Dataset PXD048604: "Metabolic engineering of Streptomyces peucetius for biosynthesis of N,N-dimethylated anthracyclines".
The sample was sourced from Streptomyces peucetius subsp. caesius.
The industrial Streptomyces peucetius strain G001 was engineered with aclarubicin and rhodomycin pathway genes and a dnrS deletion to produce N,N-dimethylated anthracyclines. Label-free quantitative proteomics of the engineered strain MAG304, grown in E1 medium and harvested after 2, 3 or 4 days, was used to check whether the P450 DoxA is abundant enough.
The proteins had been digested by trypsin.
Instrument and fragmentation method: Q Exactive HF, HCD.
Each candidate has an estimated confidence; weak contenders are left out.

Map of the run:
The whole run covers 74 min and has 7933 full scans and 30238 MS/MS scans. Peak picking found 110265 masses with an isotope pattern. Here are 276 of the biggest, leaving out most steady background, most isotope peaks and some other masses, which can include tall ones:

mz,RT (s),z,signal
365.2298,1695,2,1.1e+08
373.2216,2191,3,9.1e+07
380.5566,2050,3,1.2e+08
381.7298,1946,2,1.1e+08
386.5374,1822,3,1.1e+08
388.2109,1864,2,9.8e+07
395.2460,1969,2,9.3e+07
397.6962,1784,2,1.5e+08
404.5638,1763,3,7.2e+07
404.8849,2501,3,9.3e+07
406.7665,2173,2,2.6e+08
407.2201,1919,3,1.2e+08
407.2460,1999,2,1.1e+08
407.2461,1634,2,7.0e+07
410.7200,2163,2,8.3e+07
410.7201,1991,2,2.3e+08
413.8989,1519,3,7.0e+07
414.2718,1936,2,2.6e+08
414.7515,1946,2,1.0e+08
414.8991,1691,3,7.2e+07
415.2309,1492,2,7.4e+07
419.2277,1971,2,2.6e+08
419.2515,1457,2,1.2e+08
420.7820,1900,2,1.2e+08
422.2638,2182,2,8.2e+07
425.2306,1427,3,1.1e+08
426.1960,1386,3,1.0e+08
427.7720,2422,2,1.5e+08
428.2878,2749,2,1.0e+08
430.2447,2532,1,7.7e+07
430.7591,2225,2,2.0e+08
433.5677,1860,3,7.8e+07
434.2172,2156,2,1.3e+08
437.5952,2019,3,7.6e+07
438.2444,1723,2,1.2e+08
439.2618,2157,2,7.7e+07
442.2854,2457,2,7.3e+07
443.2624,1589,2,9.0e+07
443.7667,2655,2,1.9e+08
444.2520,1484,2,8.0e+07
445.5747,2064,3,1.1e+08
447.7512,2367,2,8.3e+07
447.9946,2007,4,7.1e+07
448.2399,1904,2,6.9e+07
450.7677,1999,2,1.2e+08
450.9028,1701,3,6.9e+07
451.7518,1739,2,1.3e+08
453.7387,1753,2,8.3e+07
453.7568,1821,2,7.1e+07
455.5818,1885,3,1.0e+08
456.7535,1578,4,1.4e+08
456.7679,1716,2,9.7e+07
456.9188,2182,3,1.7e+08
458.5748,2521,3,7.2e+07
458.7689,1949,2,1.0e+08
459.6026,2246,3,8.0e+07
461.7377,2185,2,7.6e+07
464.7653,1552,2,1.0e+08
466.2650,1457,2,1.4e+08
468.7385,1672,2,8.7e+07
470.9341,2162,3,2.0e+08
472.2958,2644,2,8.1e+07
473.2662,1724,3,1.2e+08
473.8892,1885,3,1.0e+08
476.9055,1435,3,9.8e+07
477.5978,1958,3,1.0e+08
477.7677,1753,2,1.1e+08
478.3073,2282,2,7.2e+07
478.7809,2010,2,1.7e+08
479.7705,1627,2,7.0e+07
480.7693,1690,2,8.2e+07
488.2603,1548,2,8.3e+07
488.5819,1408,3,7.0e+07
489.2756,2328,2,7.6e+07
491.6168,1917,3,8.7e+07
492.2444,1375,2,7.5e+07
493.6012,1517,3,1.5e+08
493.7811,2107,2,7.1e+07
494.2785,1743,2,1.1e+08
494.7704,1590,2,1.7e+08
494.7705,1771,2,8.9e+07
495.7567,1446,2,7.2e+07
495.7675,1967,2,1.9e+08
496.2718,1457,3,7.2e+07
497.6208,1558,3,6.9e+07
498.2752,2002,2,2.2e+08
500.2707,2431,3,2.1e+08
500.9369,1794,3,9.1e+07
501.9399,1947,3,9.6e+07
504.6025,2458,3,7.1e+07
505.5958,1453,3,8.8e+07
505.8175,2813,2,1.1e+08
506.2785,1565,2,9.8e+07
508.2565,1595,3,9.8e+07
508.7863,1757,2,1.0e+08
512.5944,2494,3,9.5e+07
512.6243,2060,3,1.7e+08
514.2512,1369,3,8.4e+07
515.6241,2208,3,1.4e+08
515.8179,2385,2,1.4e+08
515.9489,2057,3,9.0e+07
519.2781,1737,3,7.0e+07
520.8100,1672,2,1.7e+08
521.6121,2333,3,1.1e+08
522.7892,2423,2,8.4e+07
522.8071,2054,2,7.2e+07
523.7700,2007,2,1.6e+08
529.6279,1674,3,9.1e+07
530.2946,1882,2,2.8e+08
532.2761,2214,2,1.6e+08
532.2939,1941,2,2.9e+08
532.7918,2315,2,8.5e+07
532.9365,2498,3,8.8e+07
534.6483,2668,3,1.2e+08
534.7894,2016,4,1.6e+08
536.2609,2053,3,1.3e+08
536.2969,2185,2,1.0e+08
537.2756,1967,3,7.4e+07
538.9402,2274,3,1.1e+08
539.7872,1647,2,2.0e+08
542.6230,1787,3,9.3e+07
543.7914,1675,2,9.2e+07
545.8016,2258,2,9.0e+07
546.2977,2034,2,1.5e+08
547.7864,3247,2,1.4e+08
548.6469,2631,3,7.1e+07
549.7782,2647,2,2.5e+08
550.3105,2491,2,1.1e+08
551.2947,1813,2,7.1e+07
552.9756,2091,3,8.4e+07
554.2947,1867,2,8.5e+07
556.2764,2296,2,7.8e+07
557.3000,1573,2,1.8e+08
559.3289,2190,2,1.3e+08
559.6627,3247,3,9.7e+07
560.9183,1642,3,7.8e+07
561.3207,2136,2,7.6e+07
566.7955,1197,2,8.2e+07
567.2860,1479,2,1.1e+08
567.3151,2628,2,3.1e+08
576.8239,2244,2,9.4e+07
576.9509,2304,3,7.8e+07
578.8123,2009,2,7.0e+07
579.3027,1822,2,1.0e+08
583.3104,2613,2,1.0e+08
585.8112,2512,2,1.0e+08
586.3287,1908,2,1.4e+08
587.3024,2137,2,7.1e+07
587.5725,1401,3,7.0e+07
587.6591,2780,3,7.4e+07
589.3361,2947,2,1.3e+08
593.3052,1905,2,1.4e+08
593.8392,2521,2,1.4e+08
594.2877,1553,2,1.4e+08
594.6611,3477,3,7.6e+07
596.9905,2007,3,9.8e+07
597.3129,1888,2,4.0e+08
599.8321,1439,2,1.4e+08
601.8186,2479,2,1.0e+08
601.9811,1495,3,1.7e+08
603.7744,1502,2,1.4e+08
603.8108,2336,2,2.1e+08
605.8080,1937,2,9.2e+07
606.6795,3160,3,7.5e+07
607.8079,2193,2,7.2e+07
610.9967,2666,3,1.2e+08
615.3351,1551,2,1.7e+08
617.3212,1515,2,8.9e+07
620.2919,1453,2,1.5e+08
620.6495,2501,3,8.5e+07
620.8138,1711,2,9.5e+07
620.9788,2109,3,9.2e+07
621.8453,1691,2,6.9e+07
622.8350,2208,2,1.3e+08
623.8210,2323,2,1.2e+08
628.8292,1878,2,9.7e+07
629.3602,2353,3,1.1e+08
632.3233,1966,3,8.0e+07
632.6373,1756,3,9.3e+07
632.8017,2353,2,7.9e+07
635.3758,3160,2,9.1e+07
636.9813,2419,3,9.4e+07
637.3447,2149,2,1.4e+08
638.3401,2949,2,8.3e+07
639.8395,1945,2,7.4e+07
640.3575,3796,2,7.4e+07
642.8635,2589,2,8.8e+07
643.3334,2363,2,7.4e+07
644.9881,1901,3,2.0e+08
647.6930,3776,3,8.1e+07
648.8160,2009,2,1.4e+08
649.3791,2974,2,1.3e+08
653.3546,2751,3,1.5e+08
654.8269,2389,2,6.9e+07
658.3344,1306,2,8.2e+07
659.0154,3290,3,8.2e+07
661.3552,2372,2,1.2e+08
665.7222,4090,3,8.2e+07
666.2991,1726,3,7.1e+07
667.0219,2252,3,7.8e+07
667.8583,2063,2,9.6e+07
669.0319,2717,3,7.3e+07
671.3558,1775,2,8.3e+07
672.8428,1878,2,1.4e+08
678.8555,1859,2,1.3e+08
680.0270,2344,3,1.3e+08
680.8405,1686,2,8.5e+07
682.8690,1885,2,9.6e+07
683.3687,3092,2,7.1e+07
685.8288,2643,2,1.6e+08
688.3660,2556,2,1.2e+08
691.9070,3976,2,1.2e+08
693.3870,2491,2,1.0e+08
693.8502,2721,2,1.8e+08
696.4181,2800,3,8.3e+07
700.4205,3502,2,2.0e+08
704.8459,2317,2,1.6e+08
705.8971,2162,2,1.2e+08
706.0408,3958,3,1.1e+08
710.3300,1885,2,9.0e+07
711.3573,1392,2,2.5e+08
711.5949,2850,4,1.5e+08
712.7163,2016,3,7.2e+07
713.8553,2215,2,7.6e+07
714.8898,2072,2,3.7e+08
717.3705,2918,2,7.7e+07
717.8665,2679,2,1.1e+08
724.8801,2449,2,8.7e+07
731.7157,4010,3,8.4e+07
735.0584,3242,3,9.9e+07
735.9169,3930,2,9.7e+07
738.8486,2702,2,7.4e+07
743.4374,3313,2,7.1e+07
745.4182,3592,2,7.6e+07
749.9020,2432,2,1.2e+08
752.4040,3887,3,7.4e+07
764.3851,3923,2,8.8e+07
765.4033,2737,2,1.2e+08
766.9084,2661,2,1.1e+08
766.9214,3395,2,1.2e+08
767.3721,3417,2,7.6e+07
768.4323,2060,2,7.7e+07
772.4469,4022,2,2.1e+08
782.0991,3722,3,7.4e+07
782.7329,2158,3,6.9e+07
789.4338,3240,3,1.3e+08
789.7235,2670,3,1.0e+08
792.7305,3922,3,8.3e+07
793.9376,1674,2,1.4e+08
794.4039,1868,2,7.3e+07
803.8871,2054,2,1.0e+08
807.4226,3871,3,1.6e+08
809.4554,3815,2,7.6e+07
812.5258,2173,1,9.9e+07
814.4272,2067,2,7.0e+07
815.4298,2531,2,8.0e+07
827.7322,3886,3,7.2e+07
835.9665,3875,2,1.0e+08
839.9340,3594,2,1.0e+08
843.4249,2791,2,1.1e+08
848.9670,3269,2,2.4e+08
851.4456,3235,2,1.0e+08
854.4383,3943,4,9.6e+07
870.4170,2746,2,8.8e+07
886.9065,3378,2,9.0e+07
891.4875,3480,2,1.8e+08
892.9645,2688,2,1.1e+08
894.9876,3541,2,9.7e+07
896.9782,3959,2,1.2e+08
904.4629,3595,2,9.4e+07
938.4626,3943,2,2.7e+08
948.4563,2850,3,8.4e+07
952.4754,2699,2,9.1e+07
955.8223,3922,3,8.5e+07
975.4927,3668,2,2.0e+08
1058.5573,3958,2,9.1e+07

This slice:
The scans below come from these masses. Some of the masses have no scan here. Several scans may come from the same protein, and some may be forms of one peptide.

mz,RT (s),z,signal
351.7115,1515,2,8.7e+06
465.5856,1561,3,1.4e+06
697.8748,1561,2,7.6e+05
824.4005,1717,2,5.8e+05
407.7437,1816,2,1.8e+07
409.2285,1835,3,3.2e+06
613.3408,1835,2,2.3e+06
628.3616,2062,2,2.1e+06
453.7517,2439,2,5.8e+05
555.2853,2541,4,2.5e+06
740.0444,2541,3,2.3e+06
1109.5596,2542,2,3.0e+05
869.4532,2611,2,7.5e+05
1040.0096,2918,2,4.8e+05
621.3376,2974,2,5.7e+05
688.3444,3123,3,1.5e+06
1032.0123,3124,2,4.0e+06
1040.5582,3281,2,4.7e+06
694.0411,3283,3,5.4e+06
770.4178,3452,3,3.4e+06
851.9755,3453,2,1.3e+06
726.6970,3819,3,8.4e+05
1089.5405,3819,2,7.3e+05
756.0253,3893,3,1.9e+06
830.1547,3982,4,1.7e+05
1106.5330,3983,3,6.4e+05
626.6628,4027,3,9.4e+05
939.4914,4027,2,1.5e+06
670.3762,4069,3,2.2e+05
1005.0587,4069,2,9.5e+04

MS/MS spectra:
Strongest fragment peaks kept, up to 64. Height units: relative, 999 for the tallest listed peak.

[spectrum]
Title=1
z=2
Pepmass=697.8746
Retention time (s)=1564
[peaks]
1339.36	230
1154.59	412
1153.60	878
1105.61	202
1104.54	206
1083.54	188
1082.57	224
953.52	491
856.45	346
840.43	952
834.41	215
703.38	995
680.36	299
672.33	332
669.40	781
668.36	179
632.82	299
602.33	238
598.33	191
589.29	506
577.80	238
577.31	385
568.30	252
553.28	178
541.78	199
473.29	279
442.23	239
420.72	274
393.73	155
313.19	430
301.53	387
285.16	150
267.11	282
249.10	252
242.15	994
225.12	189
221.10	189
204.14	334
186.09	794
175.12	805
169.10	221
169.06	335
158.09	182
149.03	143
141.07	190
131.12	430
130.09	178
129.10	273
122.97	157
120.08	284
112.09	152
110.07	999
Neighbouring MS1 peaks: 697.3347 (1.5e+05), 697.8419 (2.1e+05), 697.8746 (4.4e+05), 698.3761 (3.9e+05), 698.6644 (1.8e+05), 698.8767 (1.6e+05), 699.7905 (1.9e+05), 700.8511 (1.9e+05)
Peaks accounted for:
175.12 y1 +R
473.29 y4 +AVQ
602.33 y5 +E
703.38 y6 +T
840.43 y7 +H
420.72 y7(2+)
953.52 y8 +L
1082.57 y9 +E
541.78 y9(2+)
1153.60 y10 +A
577.31 y10(2+)
242.15 b2 +LQ
313.19 b3 +A
442.23 b4 +E
158.09 y1-NH3
568.30 y10-H2O(2+)
632.82 y11-NH3(2+)
225.12 b2-NH3
110.07 immonium H
112.09 immonium R-NH3
Possible identities:
* LQAELHTEAVQR [0.99]

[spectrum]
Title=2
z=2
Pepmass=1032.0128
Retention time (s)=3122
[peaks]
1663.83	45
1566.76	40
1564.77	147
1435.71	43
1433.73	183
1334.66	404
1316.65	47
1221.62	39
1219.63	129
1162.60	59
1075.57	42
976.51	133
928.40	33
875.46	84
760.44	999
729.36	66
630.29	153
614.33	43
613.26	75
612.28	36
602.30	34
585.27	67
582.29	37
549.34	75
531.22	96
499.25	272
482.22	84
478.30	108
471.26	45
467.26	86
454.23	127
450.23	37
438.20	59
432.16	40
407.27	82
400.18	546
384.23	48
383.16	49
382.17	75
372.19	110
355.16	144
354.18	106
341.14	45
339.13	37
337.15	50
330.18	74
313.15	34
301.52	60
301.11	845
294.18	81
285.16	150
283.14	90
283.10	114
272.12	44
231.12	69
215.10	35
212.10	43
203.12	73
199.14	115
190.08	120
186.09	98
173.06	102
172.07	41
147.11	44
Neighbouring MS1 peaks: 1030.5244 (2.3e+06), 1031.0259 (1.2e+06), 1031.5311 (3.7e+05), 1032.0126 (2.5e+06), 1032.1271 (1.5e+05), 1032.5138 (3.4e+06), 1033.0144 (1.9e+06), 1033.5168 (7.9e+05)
Peaks accounted for:
147.11 y1 +K
294.18 y2 +F
407.27 y3 +L
478.30 y4 +A
549.34 y5 +A
760.44 y7 +PN
875.46 y8 +D
976.51 y9 +T
1075.57 y10 +V
1219.63 y12 +GS
1334.66 y13 +N[Deamidated]
1433.73 y14 +V
1564.77 y15 +M
1663.83 y16 +V
173.06 b2 +DG
301.11 b3 +Q
400.18 b4 +V
499.25 b5 +V
630.29 b6 +M
729.36 b7 +V
1316.65 y13-H2O
283.10 b3-H2O
382.17 b4-H2O
383.16 b4-NH3
482.22 b5-NH3
612.28 b6-H2O
613.26 b6-NH3
372.19 a4
471.26 a5
602.30 a6
186.09 internal-GQ
199.14 internal-VV
203.12 internal-VM-CO
212.10 internal-PN
215.10 internal-VN[Deamidated]
231.12 internal-VM
272.12 internal-VN[Deamidated]G
283.14 internal-PNA
285.16 internal-GQV
330.18 internal-VVM
354.18 internal-PNAA
384.23 internal-GQVV
467.26 internal-PNAAL
Possible identities:
* DGQVVMVN[Deamidated]GSVTDPNAALFK [0.99]

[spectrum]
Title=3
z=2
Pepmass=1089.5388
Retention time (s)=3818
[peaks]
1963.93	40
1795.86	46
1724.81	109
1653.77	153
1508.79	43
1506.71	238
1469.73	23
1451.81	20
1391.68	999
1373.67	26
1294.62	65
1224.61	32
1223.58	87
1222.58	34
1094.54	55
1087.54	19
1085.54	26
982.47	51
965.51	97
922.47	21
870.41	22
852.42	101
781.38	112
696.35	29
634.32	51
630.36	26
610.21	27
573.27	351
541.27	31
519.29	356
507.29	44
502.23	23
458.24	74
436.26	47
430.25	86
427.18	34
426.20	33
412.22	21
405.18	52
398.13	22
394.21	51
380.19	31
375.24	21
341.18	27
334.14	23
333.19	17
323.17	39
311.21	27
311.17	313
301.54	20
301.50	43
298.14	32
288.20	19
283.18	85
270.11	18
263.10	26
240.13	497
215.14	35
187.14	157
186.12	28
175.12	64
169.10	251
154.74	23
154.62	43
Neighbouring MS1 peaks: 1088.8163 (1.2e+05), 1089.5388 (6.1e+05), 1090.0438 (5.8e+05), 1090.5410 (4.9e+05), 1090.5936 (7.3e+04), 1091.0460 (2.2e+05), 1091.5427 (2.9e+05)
Peaks accounted for:
175.12 y1 +R
288.20 y2 +I
375.24 y3 +S
519.29 y5 +GS
634.32 y6 +D
781.38 y7 +F
852.42 y8 +A
965.51 y9 +L
1094.54 y10 +E
1223.58 y11 +E
1294.62 y12 +A
1391.68 y13 +P
696.35 y13(2+)
1506.71 y14 +D
1653.77 y15 +F
1724.81 y16 +A
1795.86 y17 +A
1963.93 y19 +PA
982.47 y19(2+)
215.14 b2 +TI
1373.67 y13-H2O
436.26 b5-H2O
507.29 b6-H2O
187.14 a2
169.10 internal-PA
240.13 internal-PAA
263.10 internal-FD
298.14 internal-PAE
311.17 internal-PAAA
334.14 internal-AFD
405.18 internal-AAFD
427.18 internal-PAEE
458.24 internal-PAAAF
573.27 internal-PAAAFD
Possible identities:
* TIPAAAFDPAEELAFDGSSIR [0.99]

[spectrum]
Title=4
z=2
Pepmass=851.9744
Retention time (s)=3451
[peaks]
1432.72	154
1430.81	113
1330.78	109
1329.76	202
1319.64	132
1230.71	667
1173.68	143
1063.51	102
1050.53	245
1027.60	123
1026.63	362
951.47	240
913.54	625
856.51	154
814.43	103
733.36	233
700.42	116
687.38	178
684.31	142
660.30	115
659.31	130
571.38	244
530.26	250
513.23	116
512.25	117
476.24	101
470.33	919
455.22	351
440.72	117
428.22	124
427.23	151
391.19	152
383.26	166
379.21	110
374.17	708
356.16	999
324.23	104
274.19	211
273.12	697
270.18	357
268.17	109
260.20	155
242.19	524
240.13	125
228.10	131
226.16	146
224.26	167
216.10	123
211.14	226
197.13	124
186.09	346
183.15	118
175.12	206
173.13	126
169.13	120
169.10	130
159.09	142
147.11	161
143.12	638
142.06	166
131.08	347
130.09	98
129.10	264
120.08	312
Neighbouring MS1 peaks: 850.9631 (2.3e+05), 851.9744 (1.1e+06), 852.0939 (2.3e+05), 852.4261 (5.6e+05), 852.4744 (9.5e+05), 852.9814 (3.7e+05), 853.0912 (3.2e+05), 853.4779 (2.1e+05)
Peaks accounted for:
147.11 y1 +K
260.20 y2 +I
470.33 y4 +PL
571.38 y5 +T
700.42 y6 +E
913.54 y9 +GGV
1026.63 y10 +I
1230.71 y12 +GF
273.12 b2 +[Carbamidomethyl]-TN
374.17 b3 +T
530.26 b5 +VG
129.10 y1-H2O
130.09 y1-NH3
242.19 y2-H2O
356.16 b3-H2O
455.22 b4-H2O
512.25 b5-H2O
513.23 b5-NH3
659.31 b6-H2O
660.30 b6-NH3
131.08 a1
183.15 internal-PL-CO
211.14 internal-PL
216.10 internal-NT
324.23 internal-PLI
120.08 immonium F
Possible identities:
* [Carbamidomethyl]-TNTVGFIGGVETPLIK [0.45]
* none of these [0.55]

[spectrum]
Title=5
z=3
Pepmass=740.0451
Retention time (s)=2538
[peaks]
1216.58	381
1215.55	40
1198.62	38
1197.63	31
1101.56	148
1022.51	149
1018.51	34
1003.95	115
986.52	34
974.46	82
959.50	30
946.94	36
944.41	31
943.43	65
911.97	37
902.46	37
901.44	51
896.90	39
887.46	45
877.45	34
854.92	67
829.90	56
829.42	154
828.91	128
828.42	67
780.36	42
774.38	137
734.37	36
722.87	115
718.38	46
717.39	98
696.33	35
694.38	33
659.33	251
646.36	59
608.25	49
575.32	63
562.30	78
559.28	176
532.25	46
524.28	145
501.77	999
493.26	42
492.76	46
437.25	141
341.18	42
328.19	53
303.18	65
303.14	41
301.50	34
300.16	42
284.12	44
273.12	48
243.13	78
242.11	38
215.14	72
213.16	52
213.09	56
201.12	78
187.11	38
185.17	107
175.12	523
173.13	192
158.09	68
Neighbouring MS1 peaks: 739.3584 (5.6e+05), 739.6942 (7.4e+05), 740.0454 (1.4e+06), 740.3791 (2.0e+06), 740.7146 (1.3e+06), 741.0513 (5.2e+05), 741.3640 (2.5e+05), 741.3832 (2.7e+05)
Peaks accounted for:
175.12 y1 +R
575.32 y5
646.36 y6 +A
717.39 y7 +A
437.25 y8(2+) +R
501.77 y9(2+) +E
559.28 y10(2+) +D
722.87 y13(2+) +LVD
828.91 y15(2+) +PD
659.33 y17(3+) +YR
243.13 b2 +LE
562.30 b4 +YR
774.38 b6 +PD
887.46 b7 +L
1101.56 b9 +VD
1216.58 b10 +D
1022.51 b18(2+)
158.09 y1-NH3
273.12 y2-NH3
492.76 y9-H2O(2+)
493.26 y9-NH3(2+)
215.14 a2
734.37 precursor-NH3(3+)
185.17 internal-LV-CO
213.09 internal-PD
213.16 internal-LV
328.19 internal-DLV
532.25 internal-YRPD
829.42 y15(2+)+i
Possible identities:
* LEYRPDLVDDERAAATLDR [0.99]

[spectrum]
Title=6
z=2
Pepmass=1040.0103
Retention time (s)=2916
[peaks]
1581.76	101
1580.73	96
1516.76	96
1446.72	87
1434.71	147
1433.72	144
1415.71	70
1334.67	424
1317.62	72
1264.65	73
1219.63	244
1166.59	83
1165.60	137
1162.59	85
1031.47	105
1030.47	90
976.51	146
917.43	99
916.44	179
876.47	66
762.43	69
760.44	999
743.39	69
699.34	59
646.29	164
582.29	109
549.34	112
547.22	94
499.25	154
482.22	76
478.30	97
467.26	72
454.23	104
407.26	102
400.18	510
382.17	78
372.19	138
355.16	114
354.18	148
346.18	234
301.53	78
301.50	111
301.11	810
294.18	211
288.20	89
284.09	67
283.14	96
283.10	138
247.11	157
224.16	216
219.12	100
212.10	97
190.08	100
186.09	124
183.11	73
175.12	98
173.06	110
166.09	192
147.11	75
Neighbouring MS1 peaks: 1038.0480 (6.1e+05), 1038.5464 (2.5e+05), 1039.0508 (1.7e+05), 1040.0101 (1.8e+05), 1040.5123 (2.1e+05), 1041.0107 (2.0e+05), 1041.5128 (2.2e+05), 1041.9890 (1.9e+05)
Relative to scan 2, this peptide measures about 15.99 Da heavier. Recurring here: scan 2's y3, y4, y5, y7, y9, y12, y13 and y14. Moved by the same mass: scan 2's b6 to 646.29.
Peaks accounted for:
147.11 y1 +K
294.18 y2 +F
407.26 y3 +L
478.30 y4 +A
549.34 y5 +A
760.44 y7 +PN
976.51 y9 +TD
1219.63 y12 +GSV
1334.67 y13 +N[Deamidated]
1433.72 y14 +V
173.06 b2 +DG
301.11 b3 +Q
400.18 b4 +V
499.25 b5 +V
646.29 b6 +M[Oxidation]
1317.62 y13-NH3
1415.71 y14-H2O
1516.76 y15-CH4SO
283.10 b3-H2O
284.09 b3-NH3
382.17 b4-H2O
372.19 a4
186.09 internal-GQ
212.10 internal-PN
219.12 internal-VM[Oxidation]-CO
247.11 internal-VM[Oxidation]
283.14 internal-PNA
346.18 internal-VVM[Oxidation]
467.26 internal-PNAAL
Possible identities:
* DGQVVM[Oxidation]VN[Deamidated]GSVTDPNAALFK [0.99]

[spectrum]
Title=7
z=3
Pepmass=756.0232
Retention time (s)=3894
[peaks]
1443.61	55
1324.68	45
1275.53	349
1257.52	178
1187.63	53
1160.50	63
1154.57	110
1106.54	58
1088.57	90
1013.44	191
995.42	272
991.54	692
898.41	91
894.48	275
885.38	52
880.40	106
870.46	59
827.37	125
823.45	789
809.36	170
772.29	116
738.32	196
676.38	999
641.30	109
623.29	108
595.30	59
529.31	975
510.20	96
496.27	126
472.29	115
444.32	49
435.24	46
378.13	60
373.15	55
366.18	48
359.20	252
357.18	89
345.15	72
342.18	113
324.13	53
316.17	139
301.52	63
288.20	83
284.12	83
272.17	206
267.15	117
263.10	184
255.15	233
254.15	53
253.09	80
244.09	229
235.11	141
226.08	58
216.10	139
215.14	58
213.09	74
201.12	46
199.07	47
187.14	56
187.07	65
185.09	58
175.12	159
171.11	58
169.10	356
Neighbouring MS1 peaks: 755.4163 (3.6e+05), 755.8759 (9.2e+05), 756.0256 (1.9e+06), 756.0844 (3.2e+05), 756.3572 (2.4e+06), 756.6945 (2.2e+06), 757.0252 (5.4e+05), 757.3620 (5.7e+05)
Peaks accounted for:
175.12 y1 +R
272.17 y2 +P
359.20 y3 +S
472.29 y4 +I
529.31 y5 +G
676.38 y6 +F
823.45 y7 +F
894.48 y8 +A
991.54 y9 +P
496.27 y9(2+)
187.07 b2 +EG
244.09 b3 +G
641.30 b6 +FLH
827.37 b8 +DA
898.41 b9 +A
1013.44 b10 +D
1160.50 b11 +F
1275.53 b12 +D
1443.61 b14 +PA
255.15 y2-NH3
342.18 y3-NH3
226.08 b3-H2O
373.15 b4-H2O
738.32 b7-H2O
809.36 b8-H2O
880.40 b9-H2O
995.42 b10-H2O
1257.52 b12-H2O
216.10 a3
169.10 internal-PA
171.11 internal-GI
185.09 internal-SP
201.12 internal-IS
213.09 internal-DP
235.11 internal-DF-CO
253.09 internal-HD
263.10 internal-DF
284.12 internal-DPA
316.17 internal-PAF
324.13 internal-HDA
366.18 internal-LHD
378.13 internal-DFD
Possible identities:
* EGGFLHDAADFDPAFFGISPR [0.99]

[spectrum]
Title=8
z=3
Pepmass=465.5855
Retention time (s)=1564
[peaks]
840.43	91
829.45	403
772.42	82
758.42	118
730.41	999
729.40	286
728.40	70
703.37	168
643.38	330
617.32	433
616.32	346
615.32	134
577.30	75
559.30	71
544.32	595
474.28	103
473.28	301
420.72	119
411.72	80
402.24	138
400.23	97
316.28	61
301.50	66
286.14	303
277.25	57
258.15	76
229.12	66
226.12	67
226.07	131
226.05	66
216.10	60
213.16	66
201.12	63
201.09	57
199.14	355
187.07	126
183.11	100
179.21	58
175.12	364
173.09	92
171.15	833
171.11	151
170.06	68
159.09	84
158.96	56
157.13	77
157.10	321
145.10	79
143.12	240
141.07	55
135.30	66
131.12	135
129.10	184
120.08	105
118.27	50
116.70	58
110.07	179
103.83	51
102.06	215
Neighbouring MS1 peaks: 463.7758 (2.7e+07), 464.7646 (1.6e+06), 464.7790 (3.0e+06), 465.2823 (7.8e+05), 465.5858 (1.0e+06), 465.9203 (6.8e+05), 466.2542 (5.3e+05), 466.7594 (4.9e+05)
The same neutral mass as scan 1, at another charge and at about the same time. The peaks in common include scan 1's y1, y4, y6, y7, y7(2+) and y10(2+).
Peaks accounted for:
175.12 y1 +R
402.24 y3 +VQ
473.28 y4 +A
703.37 y6 +TE
840.43 y7 +H
420.72 y7(2+)
577.30 y10(2+) +AEL
411.72 y7-H2O(2+)
102.06 immonium E
110.07 immonium H
Possible identities:
* LQAELHTEAVQR [0.90]
Apparently also in the isolation window: VGEVAANIR, 2+, precursor 464.77. Ions: b2 157.10, b3 286.14, y5 544.32, y6 643.38, y8 829.45

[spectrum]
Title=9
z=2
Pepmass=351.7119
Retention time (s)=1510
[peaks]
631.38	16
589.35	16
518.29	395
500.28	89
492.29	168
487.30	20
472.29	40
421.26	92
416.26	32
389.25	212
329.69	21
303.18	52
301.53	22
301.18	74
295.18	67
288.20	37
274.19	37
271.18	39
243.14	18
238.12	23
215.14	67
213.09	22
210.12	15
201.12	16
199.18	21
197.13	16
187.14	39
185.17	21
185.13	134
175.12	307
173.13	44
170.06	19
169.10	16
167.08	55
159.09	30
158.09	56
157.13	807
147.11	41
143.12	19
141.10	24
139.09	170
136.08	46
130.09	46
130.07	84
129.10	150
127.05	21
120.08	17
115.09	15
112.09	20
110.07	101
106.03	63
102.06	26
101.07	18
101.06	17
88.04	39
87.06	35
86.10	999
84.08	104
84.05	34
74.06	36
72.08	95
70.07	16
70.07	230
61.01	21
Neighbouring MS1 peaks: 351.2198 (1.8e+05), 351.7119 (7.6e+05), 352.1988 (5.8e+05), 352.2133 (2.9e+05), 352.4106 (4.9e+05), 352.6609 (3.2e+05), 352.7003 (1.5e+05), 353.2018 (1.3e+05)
Peaks accounted for: none made
Possible identities: none found

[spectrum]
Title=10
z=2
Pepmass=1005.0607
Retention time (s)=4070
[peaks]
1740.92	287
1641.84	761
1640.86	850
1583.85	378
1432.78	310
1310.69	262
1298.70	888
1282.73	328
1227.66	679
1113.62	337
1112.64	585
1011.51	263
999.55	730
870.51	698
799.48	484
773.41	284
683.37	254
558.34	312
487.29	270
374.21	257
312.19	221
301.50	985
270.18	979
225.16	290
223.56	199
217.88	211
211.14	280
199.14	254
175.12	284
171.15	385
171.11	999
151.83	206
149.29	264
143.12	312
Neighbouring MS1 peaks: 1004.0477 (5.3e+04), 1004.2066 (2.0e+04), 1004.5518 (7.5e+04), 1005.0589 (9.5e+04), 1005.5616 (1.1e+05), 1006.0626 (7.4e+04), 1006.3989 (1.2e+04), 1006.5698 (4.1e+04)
Peaks accounted for:
175.12 y1 +R
374.21 y4 +AAG
487.29 y5 +L
558.34 y6 +A
799.48 y9 +GLA
870.51 y10 +A
999.55 y11 +E
1112.64 y12 +L
1227.66 y13 +D
1298.70 y14 +A
1583.85 y17 +GDL
1640.86 y18 +G
171.11 b2 +AV
270.18 b3 +V
143.12 a2
171.15 internal-VV-CO
199.14 internal-VV
Possible identities:
* AVVVGGDLADLEAGLAALAAGR [0.99]

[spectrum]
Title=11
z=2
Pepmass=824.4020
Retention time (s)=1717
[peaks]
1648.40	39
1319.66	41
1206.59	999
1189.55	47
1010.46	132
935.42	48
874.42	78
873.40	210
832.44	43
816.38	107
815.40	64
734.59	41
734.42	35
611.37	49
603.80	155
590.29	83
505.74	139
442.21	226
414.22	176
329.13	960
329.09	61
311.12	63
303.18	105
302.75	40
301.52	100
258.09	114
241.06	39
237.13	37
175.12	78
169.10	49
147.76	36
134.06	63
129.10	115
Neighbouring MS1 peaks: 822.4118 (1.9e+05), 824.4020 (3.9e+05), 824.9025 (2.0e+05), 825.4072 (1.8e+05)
Peaks accounted for:
175.12 y1 +R
303.18 y2 +Q
590.29 y5 +GTE
816.38 y7 +PE
873.40 y8 +G
1010.46 y9 +H
505.74 y9(2+)
1206.59 y11 +PV
603.80 y11(2+)
1319.66 y12 +I
258.09 b2 +C[Carbamidomethyl]P
329.13 b3 +A
442.21 b4 +I
1189.55 y11-NH3
311.12 b3-H2O
414.22 a4
815.40 precursor-H2O(2+)
169.10 internal-PA
237.13 internal-VH
Possible identities:
* C[Carbamidomethyl]PAIPVHGPEGTEQR [0.99]
Source protein: MBL fold metallo-hydrolase (OGH68_13185, A0ABY6I5Q9)

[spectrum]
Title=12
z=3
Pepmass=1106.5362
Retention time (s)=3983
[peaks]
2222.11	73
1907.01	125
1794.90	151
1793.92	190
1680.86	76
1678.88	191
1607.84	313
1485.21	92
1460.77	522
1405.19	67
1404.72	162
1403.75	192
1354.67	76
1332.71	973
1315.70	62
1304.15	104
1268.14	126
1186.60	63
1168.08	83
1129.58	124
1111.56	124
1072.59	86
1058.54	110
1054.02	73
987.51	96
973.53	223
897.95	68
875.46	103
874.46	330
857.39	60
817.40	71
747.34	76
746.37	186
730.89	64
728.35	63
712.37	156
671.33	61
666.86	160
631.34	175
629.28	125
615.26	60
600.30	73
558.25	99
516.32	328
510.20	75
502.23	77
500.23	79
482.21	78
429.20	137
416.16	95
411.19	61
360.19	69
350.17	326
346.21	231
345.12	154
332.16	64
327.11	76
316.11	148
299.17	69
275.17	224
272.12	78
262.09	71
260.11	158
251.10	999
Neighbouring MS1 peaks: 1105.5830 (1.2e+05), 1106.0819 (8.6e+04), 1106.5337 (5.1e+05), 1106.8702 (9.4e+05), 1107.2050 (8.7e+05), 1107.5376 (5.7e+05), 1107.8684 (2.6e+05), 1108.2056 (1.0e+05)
Peaks accounted for:
275.17 y3 +AGK
346.21 y4 +A
516.32 y6 +GL
631.34 y7 +D
746.37 y8 +D
874.46 y9 +K
973.53 y10 +V
1072.59 y11 +V
1332.71 y13 +PY
666.86 y13(2+)
1403.75 y14 +A
1460.77 y15 +G
730.89 y15(2+)
1607.84 y16 +F
1678.88 y17 +A
1793.92 y18 +D
1907.01 y19 +L
2222.11 y22 +DEA
1111.56 y22(2+)
1168.08 y23(2+) +I
1268.14 y25(2+) +AE
1404.72 y28(2+) +TTA
251.10 b2 +SY
350.17 b3 +V
510.20 b4 +C[Carbamidomethyl]
728.35 y8-H2O
1315.70 y13-NH3
332.16 b3-H2O
260.11 internal-VC[Carbamidomethyl]
262.09 internal-C[Carbamidomethyl]T
272.12 internal-AAE
316.11 internal-DEA
360.19 internal-PYV
429.20 internal-AEID
Possible identities:
* SYVC[Carbamidomethyl]TTAAEIDEALDAFGAPYVVKDDGLAAGK [0.99]

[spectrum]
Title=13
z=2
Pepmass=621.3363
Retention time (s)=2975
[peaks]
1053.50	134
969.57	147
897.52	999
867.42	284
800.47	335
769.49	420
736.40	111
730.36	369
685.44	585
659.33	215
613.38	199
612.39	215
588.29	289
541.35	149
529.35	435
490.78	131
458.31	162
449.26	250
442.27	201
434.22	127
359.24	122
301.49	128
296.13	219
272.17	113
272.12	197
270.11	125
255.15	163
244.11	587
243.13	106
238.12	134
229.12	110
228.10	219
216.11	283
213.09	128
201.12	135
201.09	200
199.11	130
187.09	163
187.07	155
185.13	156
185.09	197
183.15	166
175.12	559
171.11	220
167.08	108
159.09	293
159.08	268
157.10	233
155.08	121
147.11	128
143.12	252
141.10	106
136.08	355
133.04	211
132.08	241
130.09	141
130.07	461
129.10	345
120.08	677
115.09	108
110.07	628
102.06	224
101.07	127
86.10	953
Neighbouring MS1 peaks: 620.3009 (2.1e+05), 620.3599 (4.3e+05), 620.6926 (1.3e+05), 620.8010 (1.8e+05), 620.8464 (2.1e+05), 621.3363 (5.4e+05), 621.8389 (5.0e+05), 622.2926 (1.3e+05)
Peaks accounted for:
175.12 y1 +R
359.24 y3 +AL
458.31 y4 +V
529.35 y5 +A
685.44 y7 +GV
800.47 y8 +D
897.52 y9 +P
449.26 y9(2+)
244.11 b2 +GW
490.78 y10-H2O(2+)
216.11 a2
270.11 internal-PDG
272.12 internal-DGV
86.10 immonium L/I
159.09 immonium W
Possible identities:
* GWTPDGVAVALR [0.99]
Source protein: DNA polymerase III subunit delta (holA, A0ABY6I519)

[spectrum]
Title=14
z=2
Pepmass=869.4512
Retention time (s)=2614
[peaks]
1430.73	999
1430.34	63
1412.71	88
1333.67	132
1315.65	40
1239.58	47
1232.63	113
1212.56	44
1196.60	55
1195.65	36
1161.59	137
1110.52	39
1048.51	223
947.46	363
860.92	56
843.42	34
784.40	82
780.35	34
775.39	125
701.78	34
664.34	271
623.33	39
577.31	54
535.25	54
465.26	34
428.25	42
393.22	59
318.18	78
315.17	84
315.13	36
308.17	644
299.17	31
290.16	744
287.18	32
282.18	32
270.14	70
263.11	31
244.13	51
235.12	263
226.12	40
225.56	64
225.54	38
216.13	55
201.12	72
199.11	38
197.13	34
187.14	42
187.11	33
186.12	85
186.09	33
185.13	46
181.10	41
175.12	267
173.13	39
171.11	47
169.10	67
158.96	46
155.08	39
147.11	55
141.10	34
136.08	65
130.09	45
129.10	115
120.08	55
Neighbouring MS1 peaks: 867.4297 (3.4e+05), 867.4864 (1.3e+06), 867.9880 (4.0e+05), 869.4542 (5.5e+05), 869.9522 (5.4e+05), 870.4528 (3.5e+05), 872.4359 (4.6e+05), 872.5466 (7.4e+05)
Peaks accounted for:
175.12 y1 +R
393.22 y3 +FA
664.34 y6 +AAE
947.46 y9 +PAD
1048.51 y10 +T
1161.59 y11 +L
1232.63 y12 +A
1333.67 y13 +T
1430.73 y14 +P
784.40 y15(2+) +H
171.11 b2 +GI
308.17 b3 +H
577.31 b6 +PTA
1315.65 y13-H2O
1412.71 y14-H2O
775.39 y15-H2O(2+)
290.16 b3-H2O
141.10 internal-PA-CO
169.10 internal-PA
181.10 internal-PT-H2O
185.13 internal-AL
199.11 internal-PT
235.12 internal-HP
270.14 internal-PTA
120.08 immonium F
Possible identities:
* GIHPTALTPADAAEFAR [0.99]

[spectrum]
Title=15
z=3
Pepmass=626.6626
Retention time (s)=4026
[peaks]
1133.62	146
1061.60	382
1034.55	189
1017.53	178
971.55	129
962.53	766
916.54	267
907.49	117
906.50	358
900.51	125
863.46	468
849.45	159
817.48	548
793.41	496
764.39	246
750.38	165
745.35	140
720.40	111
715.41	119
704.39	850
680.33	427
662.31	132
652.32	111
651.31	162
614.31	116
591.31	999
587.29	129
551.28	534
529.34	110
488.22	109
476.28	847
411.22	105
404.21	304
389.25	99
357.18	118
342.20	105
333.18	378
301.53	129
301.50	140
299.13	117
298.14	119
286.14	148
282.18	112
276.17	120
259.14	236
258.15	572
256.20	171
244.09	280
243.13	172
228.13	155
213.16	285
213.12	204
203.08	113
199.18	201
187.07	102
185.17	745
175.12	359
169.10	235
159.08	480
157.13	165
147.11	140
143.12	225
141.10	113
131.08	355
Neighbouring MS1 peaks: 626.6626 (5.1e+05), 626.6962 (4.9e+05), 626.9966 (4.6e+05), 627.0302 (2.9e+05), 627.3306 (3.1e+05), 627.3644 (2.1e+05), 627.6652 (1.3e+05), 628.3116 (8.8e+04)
Peaks accounted for:
147.11 y1 +K
333.18 y3 +GE
404.21 y4 +A
551.28 y5 +F
680.33 y6 +E
793.41 y7 +L
906.50 y8 +I
1034.55 y9 +Q
1133.62 y10 +V
159.08 b2 +SA
258.15 b3 +V
614.31 b7
745.35 b8 +M
662.31 y6-H2O
1017.53 y9-NH3
131.08 a2
244.09 internal-GDA
286.14 internal-IGD
357.18 internal-IGDA
Possible identities:
* SAVIGDAMVQILEFAGEK [0.99]

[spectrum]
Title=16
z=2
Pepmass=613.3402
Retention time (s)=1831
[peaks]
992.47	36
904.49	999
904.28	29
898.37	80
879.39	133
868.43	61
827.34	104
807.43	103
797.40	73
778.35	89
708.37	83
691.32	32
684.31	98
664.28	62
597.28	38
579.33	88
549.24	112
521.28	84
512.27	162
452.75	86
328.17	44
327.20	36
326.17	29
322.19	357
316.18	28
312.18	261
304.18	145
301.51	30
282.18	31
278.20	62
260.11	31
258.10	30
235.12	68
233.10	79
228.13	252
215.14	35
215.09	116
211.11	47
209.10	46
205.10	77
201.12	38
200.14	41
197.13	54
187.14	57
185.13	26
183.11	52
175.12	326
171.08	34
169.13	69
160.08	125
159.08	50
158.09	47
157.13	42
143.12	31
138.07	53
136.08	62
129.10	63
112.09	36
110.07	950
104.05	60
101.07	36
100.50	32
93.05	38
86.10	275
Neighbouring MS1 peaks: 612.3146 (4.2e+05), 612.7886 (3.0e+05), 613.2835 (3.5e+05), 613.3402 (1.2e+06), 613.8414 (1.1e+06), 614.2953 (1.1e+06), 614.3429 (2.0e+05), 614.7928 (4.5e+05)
Peaks accounted for:
175.12 y1 +R
579.33 y5
708.37 y6 +E
807.43 y7 +V
904.49 y8 +P
452.75 y8(2+)
521.28 y9(2+) +H
185.13 b2 +LA
322.19 b3 +H
158.09 y1-NH3
512.27 y9-H2O(2+)
304.18 b3-H2O
157.13 a2
169.13 internal-PV-CO
197.13 internal-PV
209.10 internal-AH
235.12 internal-HP
326.17 internal-PVE
86.10 immonium L/I
110.07 immonium H
112.09 immonium R-NH3
136.08 immonium Y
Possible identities:
* LAHPVEAYGIR [0.99]
Source protein: MBL fold metallo-hydrolase (OGH68_13185, A0ABY6I5Q9)

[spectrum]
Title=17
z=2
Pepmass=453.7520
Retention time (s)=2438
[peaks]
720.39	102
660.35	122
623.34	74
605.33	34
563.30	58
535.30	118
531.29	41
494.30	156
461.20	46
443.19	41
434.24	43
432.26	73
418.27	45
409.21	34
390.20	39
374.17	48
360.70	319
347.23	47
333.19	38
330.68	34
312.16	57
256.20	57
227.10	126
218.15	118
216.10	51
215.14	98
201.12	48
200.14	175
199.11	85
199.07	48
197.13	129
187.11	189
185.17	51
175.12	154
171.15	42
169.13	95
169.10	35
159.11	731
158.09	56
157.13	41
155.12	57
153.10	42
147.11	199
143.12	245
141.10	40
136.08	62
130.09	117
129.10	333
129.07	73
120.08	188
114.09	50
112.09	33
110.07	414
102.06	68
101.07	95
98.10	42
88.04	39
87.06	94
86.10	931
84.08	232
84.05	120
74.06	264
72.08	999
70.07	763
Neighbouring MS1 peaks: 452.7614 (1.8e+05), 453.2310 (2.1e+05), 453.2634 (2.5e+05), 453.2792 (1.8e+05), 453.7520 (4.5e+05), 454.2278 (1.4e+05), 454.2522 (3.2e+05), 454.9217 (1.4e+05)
Peaks accounted for:
147.11 y1 +K
347.23 y3 +SL
494.30 y4 +F
623.34 y5 +E
720.39 y6 +P
360.70 y6(2+)
187.11 b2 +SV
129.10 y1-H2O
130.09 y1-NH3
605.33 y5-H2O
169.10 b2-H2O
159.11 a2
169.13 internal-VP-CO
197.13 internal-VP
199.11 internal-PE-CO
201.12 internal-SL
227.10 internal-PE
374.17 internal-PEF
461.20 internal-PEFS
70.07 immonium P
72.08 immonium V
84.05 immonium E-H2O
84.08 immonium K-NH3
86.10 immonium L/I
102.06 immonium E
120.08 immonium F
Possible identities:
* SVPEFSLK [0.99]

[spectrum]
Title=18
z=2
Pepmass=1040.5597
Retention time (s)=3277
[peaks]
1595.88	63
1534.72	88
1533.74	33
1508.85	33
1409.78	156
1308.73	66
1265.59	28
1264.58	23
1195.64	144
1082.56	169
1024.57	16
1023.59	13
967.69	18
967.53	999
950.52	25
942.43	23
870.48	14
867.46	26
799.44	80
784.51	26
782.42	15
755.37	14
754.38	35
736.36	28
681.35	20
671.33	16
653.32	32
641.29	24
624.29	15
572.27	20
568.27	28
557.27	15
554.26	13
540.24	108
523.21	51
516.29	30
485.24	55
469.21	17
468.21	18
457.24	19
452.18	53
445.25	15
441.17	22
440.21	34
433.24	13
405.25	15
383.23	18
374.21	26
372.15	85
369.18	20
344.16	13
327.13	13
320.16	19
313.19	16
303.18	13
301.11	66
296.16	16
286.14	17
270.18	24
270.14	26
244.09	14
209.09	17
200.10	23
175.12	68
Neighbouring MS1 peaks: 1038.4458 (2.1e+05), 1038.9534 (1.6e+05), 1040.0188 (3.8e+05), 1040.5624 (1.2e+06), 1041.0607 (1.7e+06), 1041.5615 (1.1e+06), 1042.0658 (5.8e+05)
Peaks accounted for:
175.12 y1 +R
303.18 y2 +Q
374.21 y3 +A
445.25 y4 +A
516.29 y5 +A
799.44 y8 +PSV
870.48 y9 +A
967.53 y10 +P
1082.56 y11 +D
1195.64 y12 +L
1308.73 y13 +L
1409.78 y14 +T
1508.85 y15 +V
1595.88 y16 +S
301.11 b3 +GDQ
372.15 b4 +A
485.24 b5 +L
572.27 b6 +S
671.33 b7 +V
782.42 y8-NH3
468.21 b5-NH3
554.26 b6-H2O
653.32 b7-H2O
754.38 b8-H2O
867.46 b9-H2O
344.16 a4
457.24 a5
200.10 internal-QA
244.09 internal-DQ
313.19 internal-QAL
Possible identities:
* GDQALSVTLLDPAPSVAAAQR [0.99]

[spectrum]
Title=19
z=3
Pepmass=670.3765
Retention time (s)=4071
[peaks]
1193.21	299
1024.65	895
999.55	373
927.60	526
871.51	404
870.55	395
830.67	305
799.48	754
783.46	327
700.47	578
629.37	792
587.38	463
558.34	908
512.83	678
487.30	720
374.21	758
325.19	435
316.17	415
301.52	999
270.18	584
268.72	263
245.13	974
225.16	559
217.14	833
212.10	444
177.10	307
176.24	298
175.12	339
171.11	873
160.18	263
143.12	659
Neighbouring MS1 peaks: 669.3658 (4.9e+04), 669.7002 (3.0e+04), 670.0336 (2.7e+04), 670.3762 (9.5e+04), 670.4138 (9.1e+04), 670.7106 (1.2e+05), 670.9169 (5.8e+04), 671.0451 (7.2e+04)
The same neutral mass as scan 10, at another charge and at about the same time. Recurring here: that scan's b2, b3, y1, y4, y5, y6, y9 and y11.
Peaks accounted for:
175.12 y1 +R
374.21 y4 +AAG
487.30 y5 +L
558.34 y6 +A
629.37 y7 +A
799.48 y9 +GL
999.55 y11 +EA
171.11 b2 +AV
270.18 b3 +V
143.12 a2
Possible identities:
* AVVVGGDLADLEAGLAALAAGR [0.90]
Apparently also in the isolation window: MLAPGGLLSLLVR, 2+, precursor 670.41. Ions: b2 245.13, b3 316.17, y5 587.38, y6 700.47, y10 1024.65

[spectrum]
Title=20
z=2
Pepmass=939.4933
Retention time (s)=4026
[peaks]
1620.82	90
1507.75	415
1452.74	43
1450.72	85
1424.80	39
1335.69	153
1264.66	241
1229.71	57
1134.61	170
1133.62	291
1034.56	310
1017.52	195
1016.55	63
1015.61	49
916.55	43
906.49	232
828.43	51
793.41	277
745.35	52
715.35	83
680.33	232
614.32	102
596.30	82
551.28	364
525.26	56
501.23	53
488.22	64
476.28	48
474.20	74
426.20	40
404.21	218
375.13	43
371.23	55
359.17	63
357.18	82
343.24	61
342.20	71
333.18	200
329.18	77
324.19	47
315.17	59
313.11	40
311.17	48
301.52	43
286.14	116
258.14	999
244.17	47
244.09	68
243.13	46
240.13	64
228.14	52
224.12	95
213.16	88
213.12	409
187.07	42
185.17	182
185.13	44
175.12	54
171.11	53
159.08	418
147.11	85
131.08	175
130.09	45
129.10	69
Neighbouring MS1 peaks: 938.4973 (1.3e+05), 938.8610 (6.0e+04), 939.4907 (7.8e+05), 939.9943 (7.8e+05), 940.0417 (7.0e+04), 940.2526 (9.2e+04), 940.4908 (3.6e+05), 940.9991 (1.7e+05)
Same neutral mass as scan 15, at another charge and at about the same time. Recurring here: scan 15's y3, y4, y5, y6, y7, y8, y9 and y10.
Peaks accounted for:
147.11 y1 +K
333.18 y3 +GE
404.21 y4 +A
551.28 y5 +F
680.33 y6 +E
793.41 y7 +L
906.49 y8 +I
1034.56 y9 +Q
1133.62 y10 +V
1264.66 y11 +M
1335.69 y12 +A
1450.72 y13 +D
1507.75 y14 +G
1620.82 y15 +I
159.08 b2 +SA
258.14 b3 +V
371.23 b4 +I
614.32 b7 +GDA
745.35 b8 +M
129.10 y1-H2O
130.09 y1-NH3
315.17 y3-H2O
1016.55 y9-H2O
1017.52 y9-NH3
240.13 b3-H2O
525.26 b6-H2O
596.30 b7-H2O
131.08 a2
343.24 a4
171.11 internal-AV
185.17 internal-VI-CO
187.07 internal-DA
213.16 internal-VI
228.14 internal-VQ
243.13 internal-LE
244.09 internal-GDA
286.14 internal-IGD
357.18 internal-IGDA
359.17 internal-MVQ
375.13 internal-GDAM
Possible identities:
* SAVIGDAMVQILEFAGEK [0.99]

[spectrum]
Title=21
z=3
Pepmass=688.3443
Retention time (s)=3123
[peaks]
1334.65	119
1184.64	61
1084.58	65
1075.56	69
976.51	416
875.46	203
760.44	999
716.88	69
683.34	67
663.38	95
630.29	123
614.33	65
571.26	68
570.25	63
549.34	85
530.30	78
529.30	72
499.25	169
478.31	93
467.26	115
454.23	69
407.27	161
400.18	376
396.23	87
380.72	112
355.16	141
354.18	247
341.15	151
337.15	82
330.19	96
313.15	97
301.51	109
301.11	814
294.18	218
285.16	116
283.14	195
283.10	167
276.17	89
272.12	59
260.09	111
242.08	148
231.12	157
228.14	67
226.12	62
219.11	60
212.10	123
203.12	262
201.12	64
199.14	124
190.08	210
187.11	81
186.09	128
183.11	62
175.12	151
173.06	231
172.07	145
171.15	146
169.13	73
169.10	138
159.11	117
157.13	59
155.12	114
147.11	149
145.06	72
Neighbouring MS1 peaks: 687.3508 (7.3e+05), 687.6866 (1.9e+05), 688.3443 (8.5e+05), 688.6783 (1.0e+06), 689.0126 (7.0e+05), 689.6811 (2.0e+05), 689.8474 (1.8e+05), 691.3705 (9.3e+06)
Same neutral mass as scan 2, in a different charge state and at about the same time. Shared peaks include scan 2's y2, y3, y4, y5, y7, y8, y9 and y13.
Peaks accounted for:
147.11 y1 +K
294.18 y2 +F
407.27 y3 +L
478.31 y4 +A
549.34 y5 +A
663.38 y6 +N
760.44 y7 +P
380.72 y7(2+)
875.46 y8 +D
976.51 y9 +T
1334.65 y13
173.06 b2 +DG
301.11 b3 +Q
400.18 b4 +V
499.25 b5 +V
630.29 b6 +M
276.17 y2-H2O
283.10 b3-H2O
145.06 a2
159.11 internal-SV-CO
169.10 internal-SV-H2O
171.15 internal-VV-CO
183.11 internal-VT-H2O
186.09 internal-GQ
187.11 internal-SV
199.14 internal-VV
201.12 internal-VT
203.12 internal-VM-CO
212.10 internal-PN
228.14 internal-QV
231.12 internal-VM
242.08 internal-N[Deamidated]GS-H2O
260.09 internal-N[Deamidated]GS
272.12 internal-VN[Deamidated]G
283.14 internal-PNA
330.19 internal-VVM
354.18 internal-PNAA
467.26 internal-PNAAL
614.33 internal-PNAALF
Possible identities:
* DGQVVMVN[Deamidated]GSVTDPNAALFK [0.90]

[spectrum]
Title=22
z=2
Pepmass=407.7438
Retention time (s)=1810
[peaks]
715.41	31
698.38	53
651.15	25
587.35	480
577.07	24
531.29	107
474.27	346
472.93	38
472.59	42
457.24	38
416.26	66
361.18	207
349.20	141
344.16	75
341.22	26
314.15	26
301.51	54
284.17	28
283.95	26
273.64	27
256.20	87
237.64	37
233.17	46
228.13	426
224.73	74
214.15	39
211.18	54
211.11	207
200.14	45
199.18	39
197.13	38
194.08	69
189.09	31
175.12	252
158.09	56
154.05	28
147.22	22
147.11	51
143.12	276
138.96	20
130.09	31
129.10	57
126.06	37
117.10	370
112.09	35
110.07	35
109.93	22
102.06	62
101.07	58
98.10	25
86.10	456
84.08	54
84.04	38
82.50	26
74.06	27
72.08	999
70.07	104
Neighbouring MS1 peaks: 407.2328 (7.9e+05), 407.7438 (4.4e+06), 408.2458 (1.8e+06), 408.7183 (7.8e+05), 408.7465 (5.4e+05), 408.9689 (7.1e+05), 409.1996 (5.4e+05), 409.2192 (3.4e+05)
Peaks accounted for:
175.12 y1 +R
361.18 y3 +GE
474.27 y4 +L
237.64 y4(2+)
587.35 y5 +I
715.41 y6 +Q
228.13 b2 +VQ
341.22 b3 +I
158.09 y1-NH3
344.16 y3-NH3
457.24 y4-NH3
698.38 y6-NH3
349.20 y6-H2O(2+)
211.11 b2-NH3
200.14 a2
72.08 immonium V
84.04 immonium E-H2O
86.10 immonium L/I
101.07 immonium Q
102.06 immonium E
112.09 immonium R-NH3
Possible identities:
* VQILGER [0.50]
* VQLIGER [0.50]
The I/L forms fit the peaks equally well.

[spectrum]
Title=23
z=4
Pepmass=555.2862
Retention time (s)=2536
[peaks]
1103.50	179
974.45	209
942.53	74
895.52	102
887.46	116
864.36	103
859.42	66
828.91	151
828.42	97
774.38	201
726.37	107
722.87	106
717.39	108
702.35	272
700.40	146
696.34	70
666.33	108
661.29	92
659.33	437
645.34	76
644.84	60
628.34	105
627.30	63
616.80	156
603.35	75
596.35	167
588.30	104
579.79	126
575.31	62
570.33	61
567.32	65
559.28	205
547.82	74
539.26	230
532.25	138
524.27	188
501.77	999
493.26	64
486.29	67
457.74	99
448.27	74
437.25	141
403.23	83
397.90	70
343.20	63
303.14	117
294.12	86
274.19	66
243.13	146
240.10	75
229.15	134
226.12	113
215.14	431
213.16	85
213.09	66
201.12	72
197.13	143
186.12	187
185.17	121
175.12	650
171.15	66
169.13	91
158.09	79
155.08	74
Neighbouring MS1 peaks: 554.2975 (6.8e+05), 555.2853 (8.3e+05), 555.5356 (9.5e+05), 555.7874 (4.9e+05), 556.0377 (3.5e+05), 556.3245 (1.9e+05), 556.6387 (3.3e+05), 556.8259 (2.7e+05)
The same neutral mass as scan 5, in a different charge state and at about the same time. The peaks in common include scan 5's y5, y7, y8(2+), y9(2+), y10(2+), y13(2+), y15(2+) and y17(3+).
Peaks accounted for:
175.12 y1 +R
403.23 y3 +LD
575.31 y5 +AT
717.39 y7 +AA
437.25 y8(2+) +R
501.77 y9(2+) +E
559.28 y10(2+) +D
616.80 y11(2+) +D
666.33 y12(2+) +V
722.87 y13(2+) +L
828.91 y15(2+) +PD
659.33 y17(3+) +YR
702.35 y18(3+) +E
243.13 b2 +LE
774.38 b6
887.46 b7 +L
158.09 y1-NH3
628.34 y6-H2O
493.26 y9-NH3(2+)
215.14 a2
185.17 internal-LV-CO
213.09 internal-PD
213.16 internal-LV
532.25 internal-YRPD
Possible identities:
* LEYRPDLVDDERAAATLDR [0.99]

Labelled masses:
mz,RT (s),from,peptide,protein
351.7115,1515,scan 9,no label,-
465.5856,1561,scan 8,LQAELHTEAVQR,-
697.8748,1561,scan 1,LQAELHTEAVQR,-
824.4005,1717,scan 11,C[Carbamidomethyl]PAIPVHGPEGTEQR,MBL fold metallo-hydrolase (A0ABY6I5Q9)
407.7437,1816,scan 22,VQILGER (I or L uncertain),-
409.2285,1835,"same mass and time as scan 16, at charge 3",LAHPVEAYGIR,MBL fold metallo-hydrolase (A0ABY6I5Q9)
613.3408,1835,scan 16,LAHPVEAYGIR,MBL fold metallo-hydrolase (A0ABY6I5Q9)
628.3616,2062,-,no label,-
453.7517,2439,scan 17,SVPEFSLK,-
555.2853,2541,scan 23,LEYRPDLVDDERAAATLDR,-
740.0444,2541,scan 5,LEYRPDLVDDERAAATLDR,-
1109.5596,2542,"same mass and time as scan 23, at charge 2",LEYRPDLVDDERAAATLDR,-
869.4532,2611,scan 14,GIHPTALTPADAAEFAR,-
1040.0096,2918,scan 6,DGQVVM[Oxidation]VN[Deamidated]GSVTDPNAALFK,-
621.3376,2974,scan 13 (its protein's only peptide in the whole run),GWTPDGVAVALR,holA (rests on one peptide)
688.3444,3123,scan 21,DGQVVMVN[Deamidated]GSVTDPNAALFK,-
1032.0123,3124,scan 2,DGQVVMVN[Deamidated]GSVTDPNAALFK,-
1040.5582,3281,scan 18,GDQALSVTLLDPAPSVAAAQR,-
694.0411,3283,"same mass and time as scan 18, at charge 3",GDQALSVTLLDPAPSVAAAQR,-
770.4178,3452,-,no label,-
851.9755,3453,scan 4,[Carbamidomethyl]-TNTVGFIGGVETPLIK (only a guess),-
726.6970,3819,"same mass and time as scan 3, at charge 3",TIPAAAFDPAEELAFDGSSIR,-
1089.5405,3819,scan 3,TIPAAAFDPAEELAFDGSSIR,-
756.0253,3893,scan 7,EGGFLHDAADFDPAFFGISPR,-
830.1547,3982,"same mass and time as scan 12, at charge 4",SYVC[Carbamidomethyl]TTAAEIDEALDAFGAPYVVKDDGLAAGK,-
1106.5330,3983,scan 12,SYVC[Carbamidomethyl]TTAAEIDEALDAFGAPYVVKDDGLAAGK,-
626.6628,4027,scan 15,SAVIGDAMVQILEFAGEK,-
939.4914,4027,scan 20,SAVIGDAMVQILEFAGEK,-
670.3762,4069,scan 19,AVVVGGDLADLEAGLAALAAGR,-
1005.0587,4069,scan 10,AVVVGGDLADLEAGLAALAAGR,-

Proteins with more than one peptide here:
- Scans 11 and 16: 2 peptides of MBL fold metallo-hydrolase (OGH68_13185, A0ABY6I5Q9). These scans cover residues 84-98 and 138-148 of its 250 residues.